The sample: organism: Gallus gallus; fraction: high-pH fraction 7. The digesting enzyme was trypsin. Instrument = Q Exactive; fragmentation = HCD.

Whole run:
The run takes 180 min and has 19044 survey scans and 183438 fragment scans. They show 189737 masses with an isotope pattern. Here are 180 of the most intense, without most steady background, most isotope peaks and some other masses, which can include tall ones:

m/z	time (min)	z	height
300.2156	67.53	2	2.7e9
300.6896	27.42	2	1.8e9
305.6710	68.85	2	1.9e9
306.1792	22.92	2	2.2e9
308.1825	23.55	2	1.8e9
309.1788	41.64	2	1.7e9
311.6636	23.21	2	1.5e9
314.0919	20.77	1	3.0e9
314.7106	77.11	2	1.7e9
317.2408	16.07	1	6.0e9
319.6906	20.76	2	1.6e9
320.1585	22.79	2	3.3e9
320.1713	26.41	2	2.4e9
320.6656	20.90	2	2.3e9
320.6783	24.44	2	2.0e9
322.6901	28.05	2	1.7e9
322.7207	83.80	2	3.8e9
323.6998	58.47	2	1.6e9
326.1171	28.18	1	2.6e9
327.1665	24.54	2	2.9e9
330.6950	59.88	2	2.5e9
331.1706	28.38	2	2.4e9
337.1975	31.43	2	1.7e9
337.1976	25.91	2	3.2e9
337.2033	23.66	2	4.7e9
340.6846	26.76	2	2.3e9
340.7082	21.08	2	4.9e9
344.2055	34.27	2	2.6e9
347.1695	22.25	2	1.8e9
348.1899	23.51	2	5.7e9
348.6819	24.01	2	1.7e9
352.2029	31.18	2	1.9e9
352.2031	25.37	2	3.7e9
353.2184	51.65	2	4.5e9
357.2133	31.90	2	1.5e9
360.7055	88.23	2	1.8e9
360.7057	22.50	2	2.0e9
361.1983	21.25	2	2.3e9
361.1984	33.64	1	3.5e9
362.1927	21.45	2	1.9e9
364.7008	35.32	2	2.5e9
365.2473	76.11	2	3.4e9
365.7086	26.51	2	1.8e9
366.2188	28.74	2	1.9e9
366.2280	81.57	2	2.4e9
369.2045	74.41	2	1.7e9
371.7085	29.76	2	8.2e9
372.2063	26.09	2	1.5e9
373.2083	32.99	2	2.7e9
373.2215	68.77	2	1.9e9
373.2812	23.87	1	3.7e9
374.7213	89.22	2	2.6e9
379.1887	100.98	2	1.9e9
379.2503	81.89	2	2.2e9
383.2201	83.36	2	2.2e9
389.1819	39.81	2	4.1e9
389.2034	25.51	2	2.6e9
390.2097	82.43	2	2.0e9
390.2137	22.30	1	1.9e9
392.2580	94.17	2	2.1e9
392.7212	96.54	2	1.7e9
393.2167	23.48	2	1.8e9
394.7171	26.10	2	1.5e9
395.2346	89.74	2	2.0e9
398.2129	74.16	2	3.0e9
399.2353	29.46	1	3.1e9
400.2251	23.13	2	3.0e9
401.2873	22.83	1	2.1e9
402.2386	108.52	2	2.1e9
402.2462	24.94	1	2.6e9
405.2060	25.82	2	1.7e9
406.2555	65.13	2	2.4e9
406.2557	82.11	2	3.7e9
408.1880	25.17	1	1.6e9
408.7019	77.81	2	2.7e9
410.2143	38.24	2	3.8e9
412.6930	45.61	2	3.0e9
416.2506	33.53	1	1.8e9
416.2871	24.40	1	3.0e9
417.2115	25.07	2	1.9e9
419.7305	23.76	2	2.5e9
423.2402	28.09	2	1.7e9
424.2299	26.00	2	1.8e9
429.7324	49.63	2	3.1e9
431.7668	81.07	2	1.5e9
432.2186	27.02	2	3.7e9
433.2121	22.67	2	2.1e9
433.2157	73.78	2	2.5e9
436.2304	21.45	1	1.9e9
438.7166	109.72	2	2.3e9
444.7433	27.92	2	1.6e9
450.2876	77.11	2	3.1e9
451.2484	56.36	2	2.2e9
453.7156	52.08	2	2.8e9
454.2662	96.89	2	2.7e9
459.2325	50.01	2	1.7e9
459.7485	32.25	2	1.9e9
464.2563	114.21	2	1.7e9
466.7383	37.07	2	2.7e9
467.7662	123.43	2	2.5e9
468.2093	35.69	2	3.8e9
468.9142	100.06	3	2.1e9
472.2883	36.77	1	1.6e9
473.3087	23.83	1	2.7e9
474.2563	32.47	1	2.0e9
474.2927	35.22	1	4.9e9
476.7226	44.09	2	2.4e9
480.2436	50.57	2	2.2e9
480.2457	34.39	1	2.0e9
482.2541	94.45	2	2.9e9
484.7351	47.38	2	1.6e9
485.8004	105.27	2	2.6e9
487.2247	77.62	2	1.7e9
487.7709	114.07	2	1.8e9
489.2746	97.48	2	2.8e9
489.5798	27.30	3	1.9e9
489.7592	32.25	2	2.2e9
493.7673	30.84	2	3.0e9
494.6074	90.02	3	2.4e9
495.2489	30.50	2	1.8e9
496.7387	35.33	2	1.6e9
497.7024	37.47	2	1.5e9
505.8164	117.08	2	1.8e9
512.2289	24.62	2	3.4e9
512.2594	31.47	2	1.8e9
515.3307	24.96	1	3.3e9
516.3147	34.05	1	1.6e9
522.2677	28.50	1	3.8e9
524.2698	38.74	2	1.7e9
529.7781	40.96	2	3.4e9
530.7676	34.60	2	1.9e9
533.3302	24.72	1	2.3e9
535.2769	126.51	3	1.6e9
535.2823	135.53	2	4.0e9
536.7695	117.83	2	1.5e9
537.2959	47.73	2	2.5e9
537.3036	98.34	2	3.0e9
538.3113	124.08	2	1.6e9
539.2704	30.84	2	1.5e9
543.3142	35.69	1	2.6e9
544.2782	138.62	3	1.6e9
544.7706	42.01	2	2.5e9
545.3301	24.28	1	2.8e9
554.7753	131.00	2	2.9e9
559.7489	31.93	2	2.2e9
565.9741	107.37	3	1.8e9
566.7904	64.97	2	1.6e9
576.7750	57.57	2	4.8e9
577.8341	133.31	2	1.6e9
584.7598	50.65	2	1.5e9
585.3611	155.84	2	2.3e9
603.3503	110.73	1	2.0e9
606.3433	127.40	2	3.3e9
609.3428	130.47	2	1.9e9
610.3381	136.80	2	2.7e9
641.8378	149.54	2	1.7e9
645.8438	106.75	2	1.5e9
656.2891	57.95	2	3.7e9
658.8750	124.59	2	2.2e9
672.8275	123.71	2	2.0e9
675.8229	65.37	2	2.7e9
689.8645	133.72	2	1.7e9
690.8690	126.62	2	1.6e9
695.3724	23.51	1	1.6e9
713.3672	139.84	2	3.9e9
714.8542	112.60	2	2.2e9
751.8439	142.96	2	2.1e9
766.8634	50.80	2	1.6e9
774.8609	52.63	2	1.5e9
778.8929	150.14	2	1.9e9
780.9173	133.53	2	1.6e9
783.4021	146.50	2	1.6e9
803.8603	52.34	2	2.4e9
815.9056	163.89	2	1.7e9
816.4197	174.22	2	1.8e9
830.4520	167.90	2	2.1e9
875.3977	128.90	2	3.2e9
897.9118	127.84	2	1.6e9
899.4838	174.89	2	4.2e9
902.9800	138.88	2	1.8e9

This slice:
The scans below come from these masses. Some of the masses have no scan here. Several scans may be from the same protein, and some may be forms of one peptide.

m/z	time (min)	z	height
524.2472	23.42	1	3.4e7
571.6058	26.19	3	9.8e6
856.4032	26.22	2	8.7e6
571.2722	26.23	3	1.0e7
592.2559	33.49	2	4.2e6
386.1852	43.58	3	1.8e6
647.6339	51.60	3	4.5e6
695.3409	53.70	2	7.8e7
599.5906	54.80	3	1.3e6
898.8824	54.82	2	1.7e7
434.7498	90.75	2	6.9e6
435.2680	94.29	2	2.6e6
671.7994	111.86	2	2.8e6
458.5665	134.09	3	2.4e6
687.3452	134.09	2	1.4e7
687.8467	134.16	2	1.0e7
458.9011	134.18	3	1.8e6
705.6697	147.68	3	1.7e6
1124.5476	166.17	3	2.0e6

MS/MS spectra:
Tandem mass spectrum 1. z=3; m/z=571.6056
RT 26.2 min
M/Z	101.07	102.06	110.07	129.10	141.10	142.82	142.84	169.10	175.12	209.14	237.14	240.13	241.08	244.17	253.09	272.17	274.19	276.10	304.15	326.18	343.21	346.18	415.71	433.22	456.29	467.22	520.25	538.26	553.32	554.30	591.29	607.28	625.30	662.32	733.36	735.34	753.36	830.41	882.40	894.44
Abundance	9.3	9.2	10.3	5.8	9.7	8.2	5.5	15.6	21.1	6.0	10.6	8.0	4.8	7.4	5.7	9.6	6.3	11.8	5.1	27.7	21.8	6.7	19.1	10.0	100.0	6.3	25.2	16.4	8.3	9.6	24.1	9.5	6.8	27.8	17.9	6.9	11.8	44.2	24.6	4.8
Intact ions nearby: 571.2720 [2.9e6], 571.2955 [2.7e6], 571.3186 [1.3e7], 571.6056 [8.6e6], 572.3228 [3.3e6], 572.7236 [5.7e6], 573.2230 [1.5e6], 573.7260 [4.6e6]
Assignment: HVTEASQEPAAASSGGGR at M+1
Assignment confidence: 99%
From: Homocysteine inducible ER protein with ubiquitin like domain 1 (HERPUD1, A0A8V1A4S3)
Matched peaks: imm Q (101.07), imm E (102.06), imm H (110.07), int PA-CO (141.10), int PA (169.10), y1+ (175.12), a2+ (209.14), b2+ (237.14), int PAA (240.13), b6-H2O++ (304.15), y4+ (346.18), y10++ (415.71), y5+ (433.22), b4+ (467.22), y6+ (520.25), b5+ (538.26), y7+ (591.29), b6-H2O+ (607.28), b6+ (625.30), y8+ (662.32), y9+ (733.36), b7-H2O+ (735.34), b7+ (753.36), y10+ (830.41), b8+ (882.40)

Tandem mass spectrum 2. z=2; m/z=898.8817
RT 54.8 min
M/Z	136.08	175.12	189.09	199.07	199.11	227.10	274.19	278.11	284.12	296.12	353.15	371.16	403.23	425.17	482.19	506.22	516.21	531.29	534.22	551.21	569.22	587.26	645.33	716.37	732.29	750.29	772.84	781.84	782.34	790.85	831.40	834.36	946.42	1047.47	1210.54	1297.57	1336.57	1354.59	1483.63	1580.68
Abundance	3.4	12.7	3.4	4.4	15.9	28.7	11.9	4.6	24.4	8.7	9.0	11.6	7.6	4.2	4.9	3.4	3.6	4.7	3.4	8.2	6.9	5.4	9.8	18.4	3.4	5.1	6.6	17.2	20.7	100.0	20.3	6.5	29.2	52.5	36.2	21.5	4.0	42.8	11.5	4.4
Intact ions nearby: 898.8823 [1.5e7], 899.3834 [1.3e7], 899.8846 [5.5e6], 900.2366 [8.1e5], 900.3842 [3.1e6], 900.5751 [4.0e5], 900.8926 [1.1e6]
Assignment: ESPEGSYTDDANQEVR
Assignment confidence: 99%
From: Formin-binding protein 1-like (FNBP1L, A0A8V0ZIW4)
Matched peaks: imm Y (136.08), y1+ (175.12), a2+ (189.09), b2-H2O+ (199.07), int PE-CO (199.11), int PE (227.10), y2+ (274.19), int PEG (284.12), b3-H2O+ (296.12), int SPEG (371.16), y3+ (403.23), b4-H2O+ (425.17), b5-H2O+ (482.19), y4+ (531.29), int PEGSY (534.22), b6-H2O+ (569.22), y5+ (645.33), y6+ (716.37), b7-H2O+ (732.29), b7+ (750.29), y14-H2O++ (781.84), y14-H2O++ 13C (782.34), y14++ (790.85), y7+ (831.40), y15++ (834.36), y8+ (946.42), y9+ (1047.47), y10+ (1210.54), y11+ (1297.57), y12-H2O+ (1336.57), y12+ (1354.59), y13+ (1483.63), y14+ (1580.68)

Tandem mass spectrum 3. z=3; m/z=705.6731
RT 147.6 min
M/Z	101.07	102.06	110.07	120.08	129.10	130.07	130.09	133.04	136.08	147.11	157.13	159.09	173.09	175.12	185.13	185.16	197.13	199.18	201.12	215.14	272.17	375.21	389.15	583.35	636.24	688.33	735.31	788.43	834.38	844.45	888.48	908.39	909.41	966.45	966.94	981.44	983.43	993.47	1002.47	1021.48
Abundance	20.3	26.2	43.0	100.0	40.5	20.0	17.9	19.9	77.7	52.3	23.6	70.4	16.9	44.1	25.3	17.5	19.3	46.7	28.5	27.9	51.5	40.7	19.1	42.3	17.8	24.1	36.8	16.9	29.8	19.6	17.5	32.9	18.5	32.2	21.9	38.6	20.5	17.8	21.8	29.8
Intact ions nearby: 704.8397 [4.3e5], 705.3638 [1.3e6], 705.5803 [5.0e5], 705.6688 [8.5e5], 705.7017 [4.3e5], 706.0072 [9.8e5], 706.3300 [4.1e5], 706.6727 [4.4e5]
Assignment: INDHTC[+57.0215]EITWEVLQPMK at M+1
Assignment confidence: 70%
From: Fibronectin type-III domain-containing protein 3a (FNDC3A, Q5ZJP5), if the peptide is right
Matched peaks: imm Q (101.07), imm E (102.06), imm H (110.07), y1-H2O+ (129.10), y1-NH3+ (130.09), imm C(cam) (133.04), y1+ (147.11), imm W (159.09), y3+ (375.21), y7+ (844.45), b8+ (983.43)

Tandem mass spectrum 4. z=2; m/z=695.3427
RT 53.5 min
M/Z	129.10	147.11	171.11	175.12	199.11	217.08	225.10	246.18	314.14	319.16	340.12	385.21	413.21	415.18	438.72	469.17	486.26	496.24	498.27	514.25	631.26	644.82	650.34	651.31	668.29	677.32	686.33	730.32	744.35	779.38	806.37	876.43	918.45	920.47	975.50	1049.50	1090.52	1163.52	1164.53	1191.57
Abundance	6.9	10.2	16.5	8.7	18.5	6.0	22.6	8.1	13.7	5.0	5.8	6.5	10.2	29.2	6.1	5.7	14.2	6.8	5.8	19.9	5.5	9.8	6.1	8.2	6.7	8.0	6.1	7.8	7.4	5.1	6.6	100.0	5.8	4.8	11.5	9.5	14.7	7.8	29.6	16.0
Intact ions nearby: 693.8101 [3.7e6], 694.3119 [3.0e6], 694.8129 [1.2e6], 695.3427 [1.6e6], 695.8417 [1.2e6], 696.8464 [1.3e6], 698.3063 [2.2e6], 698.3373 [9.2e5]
Assignment: TPTDVPESSTEVK
Assignment confidence: 99%
From: Homocysteine inducible ER protein with ubiquitin like domain 1 (HERPUD1, A0A8V1A4S3)
Matched peaks: y1-H2O+ (129.10), y1+ (147.11), a2+ (171.11), b2+ (199.11), int TD (217.08), y2+ (246.18), int PTD (314.14), int PTDV (413.21), b4+ (415.18), y8++ (438.72), a5+ (486.26), b5-H2O+ (496.24), b5+ (514.25), int PESSTE (631.26), y12++ (644.82), y6+ (650.34), y7+ (779.38), y8+ (876.43), y9+ (975.50), y10+ (1090.52), y11+ (1191.57)

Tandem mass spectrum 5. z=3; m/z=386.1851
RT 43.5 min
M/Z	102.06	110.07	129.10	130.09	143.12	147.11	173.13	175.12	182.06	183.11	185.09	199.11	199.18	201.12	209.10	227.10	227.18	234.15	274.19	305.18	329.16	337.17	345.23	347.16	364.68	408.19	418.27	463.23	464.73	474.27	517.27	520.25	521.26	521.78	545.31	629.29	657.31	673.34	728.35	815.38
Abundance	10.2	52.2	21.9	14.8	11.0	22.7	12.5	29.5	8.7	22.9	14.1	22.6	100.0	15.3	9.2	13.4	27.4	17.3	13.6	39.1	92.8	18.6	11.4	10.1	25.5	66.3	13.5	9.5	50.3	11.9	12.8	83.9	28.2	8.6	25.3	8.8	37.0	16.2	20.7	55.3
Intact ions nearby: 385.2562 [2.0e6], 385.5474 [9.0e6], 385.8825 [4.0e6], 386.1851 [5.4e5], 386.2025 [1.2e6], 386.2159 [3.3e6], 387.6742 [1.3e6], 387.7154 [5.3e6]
Assignment: EVVAEEMGHR
Assignment confidence: 60%
From: Formin-binding protein 1-like (FNBP1L, A0A8V0ZIW4), if the peptide is right
Matched peaks: a1+ (102.06), imm H (110.07), y1+ (175.12), a2+ (201.12), y5+ (629.29), b6+ (657.31)

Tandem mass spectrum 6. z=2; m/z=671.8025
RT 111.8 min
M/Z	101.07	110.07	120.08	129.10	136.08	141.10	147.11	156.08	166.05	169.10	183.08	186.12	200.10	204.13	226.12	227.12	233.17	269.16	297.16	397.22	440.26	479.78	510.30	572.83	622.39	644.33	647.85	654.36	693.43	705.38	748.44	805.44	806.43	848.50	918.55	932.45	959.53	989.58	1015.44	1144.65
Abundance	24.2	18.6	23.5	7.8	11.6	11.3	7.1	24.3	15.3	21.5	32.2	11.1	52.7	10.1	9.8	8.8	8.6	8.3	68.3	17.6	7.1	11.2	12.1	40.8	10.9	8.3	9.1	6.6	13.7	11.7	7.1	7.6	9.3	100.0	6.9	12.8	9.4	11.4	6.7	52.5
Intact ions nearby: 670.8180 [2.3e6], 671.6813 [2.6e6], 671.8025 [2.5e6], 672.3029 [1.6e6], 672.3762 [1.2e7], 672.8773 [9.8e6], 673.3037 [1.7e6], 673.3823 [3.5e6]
Assignment: AQQYLDMC[+57.0215]WK
Assignment confidence: 90%
From: Formin-binding protein 1-like (FNBP1L, A0A8V0ZIW4)
Matched peaks: imm Q (101.07), y1-H2O+ (129.10), imm Y (136.08), y1+ (147.11), b2-NH3+ (183.08), b2+ (200.10), y7+ (1015.44)

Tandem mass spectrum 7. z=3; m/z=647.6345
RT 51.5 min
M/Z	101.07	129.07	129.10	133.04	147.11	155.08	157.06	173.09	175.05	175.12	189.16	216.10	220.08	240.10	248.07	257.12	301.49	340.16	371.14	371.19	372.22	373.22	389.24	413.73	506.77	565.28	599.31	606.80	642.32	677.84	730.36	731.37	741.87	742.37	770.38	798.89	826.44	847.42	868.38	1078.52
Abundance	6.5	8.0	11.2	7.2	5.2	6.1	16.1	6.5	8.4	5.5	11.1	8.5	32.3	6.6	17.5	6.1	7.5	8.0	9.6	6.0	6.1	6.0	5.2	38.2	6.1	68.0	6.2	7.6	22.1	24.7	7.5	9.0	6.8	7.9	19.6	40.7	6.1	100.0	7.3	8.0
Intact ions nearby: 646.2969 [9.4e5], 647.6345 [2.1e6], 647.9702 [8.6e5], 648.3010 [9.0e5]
Assignment: C[+57.0215]SPGGQAAAEADARPETPR
Assignment confidence: 99%
From: Homocysteine inducible ER protein with ubiquitin like domain 1 (HERPUD1, A0A8V1A4S3)
Matched peaks: imm Q (101.07), a1+ (133.04), int PG (155.08), y1+ (175.12), a2+ (220.08), b2+ (248.07), int GQA (257.12), int PGGQ (340.16), y3+ (373.22), y7++ (413.73), y9++ (506.77), y17+++ (565.28), y5+ (599.31), y11++ (606.80), y12++ (642.32), y13++ (677.84), y14++ (741.87), y14++ 13C (742.37), y15++ (770.38), y16++ (798.89), y17++ (847.42)

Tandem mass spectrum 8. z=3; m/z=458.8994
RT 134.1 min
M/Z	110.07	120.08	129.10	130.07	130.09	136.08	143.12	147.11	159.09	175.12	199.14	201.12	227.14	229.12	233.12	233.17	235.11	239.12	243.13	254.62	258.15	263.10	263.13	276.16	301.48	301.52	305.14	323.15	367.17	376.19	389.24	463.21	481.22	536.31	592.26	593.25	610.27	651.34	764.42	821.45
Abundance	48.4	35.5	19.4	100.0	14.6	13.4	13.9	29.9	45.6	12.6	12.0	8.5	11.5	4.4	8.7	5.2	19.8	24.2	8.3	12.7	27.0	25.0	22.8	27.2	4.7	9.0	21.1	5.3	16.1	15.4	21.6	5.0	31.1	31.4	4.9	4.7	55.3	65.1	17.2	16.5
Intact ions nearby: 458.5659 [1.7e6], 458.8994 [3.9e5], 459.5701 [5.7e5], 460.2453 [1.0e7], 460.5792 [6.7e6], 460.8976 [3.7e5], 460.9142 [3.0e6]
Assignment: HTQWGIDFLEK at M+1
Assignment confidence: 99%
From: Formin-binding protein 1-like (FNBP1L, A0A8V0ZIW4)
Matched peaks: imm H (110.07), imm F (120.08), y1-H2O+ (129.10), y1-NH3+ (130.09), y1+ (147.11), imm W (159.09), int ID-CO (201.12), int ID (229.12), int DF-CO (235.11), b2+ (239.12), int LE (243.13), y2-H2O+ (258.15), int DF (263.10), y2+ (276.16), b3+ (367.17), int IDF (376.19), y3+ (389.24), y4+ (536.31), b5-H2O+ (592.26), b5-NH3+ (593.25), b5+ (610.27), y5+ (651.34), y6+ (764.42), y7+ (821.45)

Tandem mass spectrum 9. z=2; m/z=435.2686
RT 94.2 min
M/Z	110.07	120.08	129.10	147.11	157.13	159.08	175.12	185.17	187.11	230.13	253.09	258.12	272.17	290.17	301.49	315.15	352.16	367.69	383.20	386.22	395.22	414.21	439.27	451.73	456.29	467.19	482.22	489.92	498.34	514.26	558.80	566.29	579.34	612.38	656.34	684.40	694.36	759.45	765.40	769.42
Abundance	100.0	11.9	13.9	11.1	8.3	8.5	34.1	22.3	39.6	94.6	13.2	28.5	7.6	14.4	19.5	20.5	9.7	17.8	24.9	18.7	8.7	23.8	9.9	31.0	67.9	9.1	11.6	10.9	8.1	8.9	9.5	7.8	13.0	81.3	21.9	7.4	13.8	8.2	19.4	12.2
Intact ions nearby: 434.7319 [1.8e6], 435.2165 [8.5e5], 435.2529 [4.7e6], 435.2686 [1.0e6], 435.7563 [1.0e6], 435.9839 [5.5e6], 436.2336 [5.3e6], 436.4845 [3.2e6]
Assignment: KERPLAR
Assignment confidence: 65%
From: Serine/threonine-protein phosphatase 2A 56 kDa regulatory subunit (PPP2R5C, A0ABI0NVY9, Bos taurus), if the peptide is right
Matched peaks: y1+ (175.12), int ERP (383.20), y4-NH3+ (439.27), y4+ (456.29), y5+ (612.38)

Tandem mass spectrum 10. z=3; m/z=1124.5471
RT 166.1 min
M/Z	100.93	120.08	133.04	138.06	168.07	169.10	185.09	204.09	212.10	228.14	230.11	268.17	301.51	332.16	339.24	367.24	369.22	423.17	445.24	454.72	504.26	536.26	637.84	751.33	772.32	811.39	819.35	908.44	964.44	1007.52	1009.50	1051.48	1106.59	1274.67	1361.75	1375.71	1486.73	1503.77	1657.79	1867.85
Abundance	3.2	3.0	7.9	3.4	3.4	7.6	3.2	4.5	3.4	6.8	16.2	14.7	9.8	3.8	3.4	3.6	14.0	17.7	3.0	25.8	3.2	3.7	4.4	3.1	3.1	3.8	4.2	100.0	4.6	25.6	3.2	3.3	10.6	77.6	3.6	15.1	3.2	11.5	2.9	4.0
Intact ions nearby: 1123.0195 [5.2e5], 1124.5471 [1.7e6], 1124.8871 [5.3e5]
Assignment: VYC[+57.0215]IGEGGQSMASDSLLVQTPAVVPGPC[+57.0215]QPPR at M+1
Assignment confidence: 90%
From: Fibronectin type-III domain-containing protein 3a (FNDC3A, Q5ZJP5)
Matched peaks: imm C(cam) (133.04), int PA (169.10), int QT-H2O (212.10), int VQ (228.14), int QT (230.11), int PAV (268.17), int PAVV (367.24), y3+ (369.22), b3+ (423.17), y8++ (454.72), y9++ (504.26), b4+ (536.26), y12++ (637.84), y7+ (811.39), y8+ (908.44), y9+ (1007.52), y10+ (1106.59), y12+ (1274.67), y13+ (1375.71), y14-NH3+ (1486.73), y14+ (1503.77), b18+ (1867.85)

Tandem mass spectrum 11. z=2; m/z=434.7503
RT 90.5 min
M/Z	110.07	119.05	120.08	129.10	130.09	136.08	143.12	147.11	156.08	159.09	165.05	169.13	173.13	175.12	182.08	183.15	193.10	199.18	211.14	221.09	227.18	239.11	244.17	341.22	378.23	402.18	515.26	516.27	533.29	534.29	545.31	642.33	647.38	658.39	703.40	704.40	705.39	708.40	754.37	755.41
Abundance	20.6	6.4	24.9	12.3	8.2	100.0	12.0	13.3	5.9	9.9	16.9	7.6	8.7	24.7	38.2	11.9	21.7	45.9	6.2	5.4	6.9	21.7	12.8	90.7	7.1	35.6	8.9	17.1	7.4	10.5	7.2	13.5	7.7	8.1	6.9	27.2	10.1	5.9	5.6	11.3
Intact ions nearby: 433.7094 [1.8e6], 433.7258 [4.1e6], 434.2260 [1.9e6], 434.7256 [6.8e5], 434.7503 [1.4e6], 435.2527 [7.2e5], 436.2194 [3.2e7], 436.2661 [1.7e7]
Assignment: IIWDPPK
Assignment confidence: 85%
From: Fibronectin type-III domain-containing protein 3a (FNDC3A, Q5ZJP5)
Matched peaks: y1-H2O+ (129.10), y1-NH3+ (130.09), y1+ (147.11), imm W (159.09), a2+ (199.18), b2+ (227.18), y2+ (244.17), y3+ (341.22), y5+ (642.33), y6+ (755.41)

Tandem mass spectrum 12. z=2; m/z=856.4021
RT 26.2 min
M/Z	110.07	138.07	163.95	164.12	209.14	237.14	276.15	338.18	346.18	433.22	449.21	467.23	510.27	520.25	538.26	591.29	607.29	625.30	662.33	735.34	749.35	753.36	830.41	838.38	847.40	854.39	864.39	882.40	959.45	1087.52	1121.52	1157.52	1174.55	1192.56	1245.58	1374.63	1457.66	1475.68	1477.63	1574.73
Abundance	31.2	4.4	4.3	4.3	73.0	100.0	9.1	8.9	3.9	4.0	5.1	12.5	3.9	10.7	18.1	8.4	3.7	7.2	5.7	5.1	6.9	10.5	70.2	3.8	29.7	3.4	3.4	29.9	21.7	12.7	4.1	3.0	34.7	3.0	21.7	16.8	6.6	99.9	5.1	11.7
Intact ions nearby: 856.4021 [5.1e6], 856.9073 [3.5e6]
Assignment: HVTEASQEPAAASSGGGR
Assignment confidence: 99%
From: Homocysteine inducible ER protein with ubiquitin like domain 1 (HERPUD1, A0A8V1A4S3)
Matched peaks: imm H (110.07), a2+ (209.14), b2+ (237.14), b3+ (338.18), y4+ (346.18), y5+ (433.22), b4-H2O+ (449.21), b4+ (467.23), a5+ (510.27), y6+ (520.25), b5+ (538.26), y7+ (591.29), b6-H2O+ (607.29), b6+ (625.30), y8+ (662.33), b7-H2O+ (735.34), b7+ (753.36), y10+ (830.41), prec-H2O++ (847.40), b8-H2O+ (864.39), b8+ (882.40), y11+ (959.45), y12+ (1087.52), b11+ (1121.52), y13-NH3+ (1157.52), y13+ (1174.55), b12+ (1192.56), y14+ (1245.58), y15+ (1374.63), y16-H2O+ (1457.66), y16+ (1475.68), y17+ (1574.73)

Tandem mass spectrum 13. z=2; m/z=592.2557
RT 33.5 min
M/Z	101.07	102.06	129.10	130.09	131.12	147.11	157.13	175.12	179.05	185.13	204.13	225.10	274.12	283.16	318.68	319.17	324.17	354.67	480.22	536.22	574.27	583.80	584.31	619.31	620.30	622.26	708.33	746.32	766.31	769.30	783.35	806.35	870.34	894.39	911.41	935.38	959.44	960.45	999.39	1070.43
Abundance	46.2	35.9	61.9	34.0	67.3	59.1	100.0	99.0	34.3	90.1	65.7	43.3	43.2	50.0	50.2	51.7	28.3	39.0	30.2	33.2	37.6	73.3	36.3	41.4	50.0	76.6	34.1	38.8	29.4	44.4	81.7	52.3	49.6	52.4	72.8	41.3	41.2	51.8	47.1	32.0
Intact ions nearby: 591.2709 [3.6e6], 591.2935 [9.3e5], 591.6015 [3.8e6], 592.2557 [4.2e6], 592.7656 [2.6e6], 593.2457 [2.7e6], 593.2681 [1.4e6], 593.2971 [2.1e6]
Assignment: LAETM[+15.9949]SNMDR
Assignment confidence: 98%
From: Formin-binding protein 1-like (FNBP1L, A0A8V0ZIW4)
Matched peaks: imm E (102.06), a2+ (157.13), y1+ (175.12), b2+ (185.13), y5+ (622.26), y6+ (769.30), y7-CH4SO+ (806.35), y7+ (870.34), b8+ (894.39), y8-CH4SO+ (935.38), y8+ (999.39), y9+ (1070.43)

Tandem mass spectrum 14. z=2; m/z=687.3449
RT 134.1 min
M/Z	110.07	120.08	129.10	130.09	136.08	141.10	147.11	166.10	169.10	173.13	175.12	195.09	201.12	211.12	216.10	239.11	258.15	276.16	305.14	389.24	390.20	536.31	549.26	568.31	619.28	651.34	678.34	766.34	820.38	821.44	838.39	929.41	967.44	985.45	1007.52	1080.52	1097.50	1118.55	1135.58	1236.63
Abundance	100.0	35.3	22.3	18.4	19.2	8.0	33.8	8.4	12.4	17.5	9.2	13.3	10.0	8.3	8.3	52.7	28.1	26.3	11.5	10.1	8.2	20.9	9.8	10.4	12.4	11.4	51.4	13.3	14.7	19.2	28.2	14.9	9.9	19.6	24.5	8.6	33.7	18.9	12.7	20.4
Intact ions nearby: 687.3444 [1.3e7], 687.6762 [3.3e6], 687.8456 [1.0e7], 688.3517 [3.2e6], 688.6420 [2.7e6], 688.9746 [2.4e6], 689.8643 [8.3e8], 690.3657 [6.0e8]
Assignment: HTQWGIDFLEK
Assignment confidence: 99%
From: Formin-binding protein 1-like (FNBP1L, A0A8V0ZIW4)
Matched peaks: imm H (110.07), imm F (120.08), y1-H2O+ (129.10), y1-NH3+ (130.09), y1+ (147.11), a2+ (211.12), b2+ (239.11), y2-H2O+ (258.15), y2+ (276.16), y3+ (389.24), int FLE (390.20), y4+ (536.31), y5+ (651.34), prec-H2O++ (678.34), b7-H2O+ (820.38), y7+ (821.44), b7+ (838.39), b8-H2O+ (967.44), b8+ (985.45), y8+ (1007.52), b9-H2O+ (1080.52), y9-NH3+ (1118.55), y9+ (1135.58), y10+ (1236.63)

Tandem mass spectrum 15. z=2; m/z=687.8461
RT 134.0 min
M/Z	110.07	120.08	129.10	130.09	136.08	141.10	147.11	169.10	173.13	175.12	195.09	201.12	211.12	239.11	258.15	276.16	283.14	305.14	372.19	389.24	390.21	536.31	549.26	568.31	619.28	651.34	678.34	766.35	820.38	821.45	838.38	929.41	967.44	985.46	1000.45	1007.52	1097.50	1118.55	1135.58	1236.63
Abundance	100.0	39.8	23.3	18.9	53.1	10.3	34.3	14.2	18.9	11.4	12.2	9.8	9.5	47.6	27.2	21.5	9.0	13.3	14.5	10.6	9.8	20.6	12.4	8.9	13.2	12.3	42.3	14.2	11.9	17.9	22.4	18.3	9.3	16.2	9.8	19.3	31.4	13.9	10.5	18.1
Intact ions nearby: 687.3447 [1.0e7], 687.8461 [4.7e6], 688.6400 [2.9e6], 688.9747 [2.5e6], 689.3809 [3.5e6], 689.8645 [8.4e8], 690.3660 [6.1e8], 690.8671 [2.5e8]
Assignment: HTQWGIDFLEK at M+1
Assignment confidence: 99%
From: Formin-binding protein 1-like (FNBP1L, A0A8V0ZIW4)
Matched peaks: imm H (110.07), imm F (120.08), y1-H2O+ (129.10), y1-NH3+ (130.09), y1+ (147.11), a2+ (211.12), b2+ (239.11), y2-H2O+ (258.15), y2+ (276.16), y3+ (389.24), y4+ (536.31), y5+ (651.34), prec-H2O++ (678.34), b7-H2O+ (820.38), y7+ (821.45), b7+ (838.38), b8-H2O+ (967.44), b8+ (985.46), y8+ (1007.52), y9-NH3+ (1118.55), y9+ (1135.58), y10+ (1236.63)

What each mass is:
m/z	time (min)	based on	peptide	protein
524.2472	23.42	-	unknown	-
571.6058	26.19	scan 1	HVTEASQEPAAASSGGGR at M+1	HERPUD1
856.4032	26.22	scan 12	HVTEASQEPAAASSGGGR	HERPUD1
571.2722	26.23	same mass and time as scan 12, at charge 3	HVTEASQEPAAASSGGGR	HERPUD1
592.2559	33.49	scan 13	LAETM[+15.9949]SNMDR	FNBP1L
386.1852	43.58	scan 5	EVVAEEMGHR (uncertain)	FNBP1L, if the peptide is right
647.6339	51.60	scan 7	C[+57.0215]SPGGQAAAEADARPETPR	HERPUD1
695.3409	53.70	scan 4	TPTDVPESSTEVK	HERPUD1
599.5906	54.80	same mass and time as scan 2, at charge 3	ESPEGSYTDDANQEVR	FNBP1L
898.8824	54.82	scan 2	ESPEGSYTDDANQEVR	FNBP1L
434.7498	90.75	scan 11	IIWDPPK	FNDC3A
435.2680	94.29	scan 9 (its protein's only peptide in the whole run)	KERPLAR (uncertain)	PPP2R5C, if the peptide is right (rests on one peptide)
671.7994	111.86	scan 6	AQQYLDMC[+57.0215]WK	FNBP1L
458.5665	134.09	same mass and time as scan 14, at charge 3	HTQWGIDFLEK	FNBP1L
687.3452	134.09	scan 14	HTQWGIDFLEK	FNBP1L
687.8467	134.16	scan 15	HTQWGIDFLEK at M+1	FNBP1L
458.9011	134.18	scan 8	HTQWGIDFLEK at M+1	FNBP1L
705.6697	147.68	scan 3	INDHTC[+57.0215]EITWEVLQPMK at M+1 (uncertain)	FNDC3A, if the peptide is right
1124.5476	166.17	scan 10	VYC[+57.0215]IGEGGQSMASDSLLVQTPAVVPGPC[+57.0215]QPPR at M+1	FNDC3A

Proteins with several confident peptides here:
- Scans 1, 4, 7 and 12: 3 peptides of Homocysteine inducible ER protein with ubiquitin like domain 1 (HERPUD1, A0A8V1A4S3). These scans cover residues 87-99, 105-122 and 125-143 of its 382 residues.
- Scans 2, 6, 8, 13, 14 and 15: 4 peptides of Formin-binding protein 1-like (FNBP1L, A0A8V0ZIW4). These scans cover residues 32-42, 137-146, 408-417 and 457-472 of its 562 residues. Scan 5 may belong here too.
- Scans 10 and 11: 2 peptides of Fibronectin type-III domain-containing protein 3a (FNDC3A, Q5ZJP5). These scans cover residues 584-590 and 639-670 of its 1198 residues. Scan 3 may belong here too.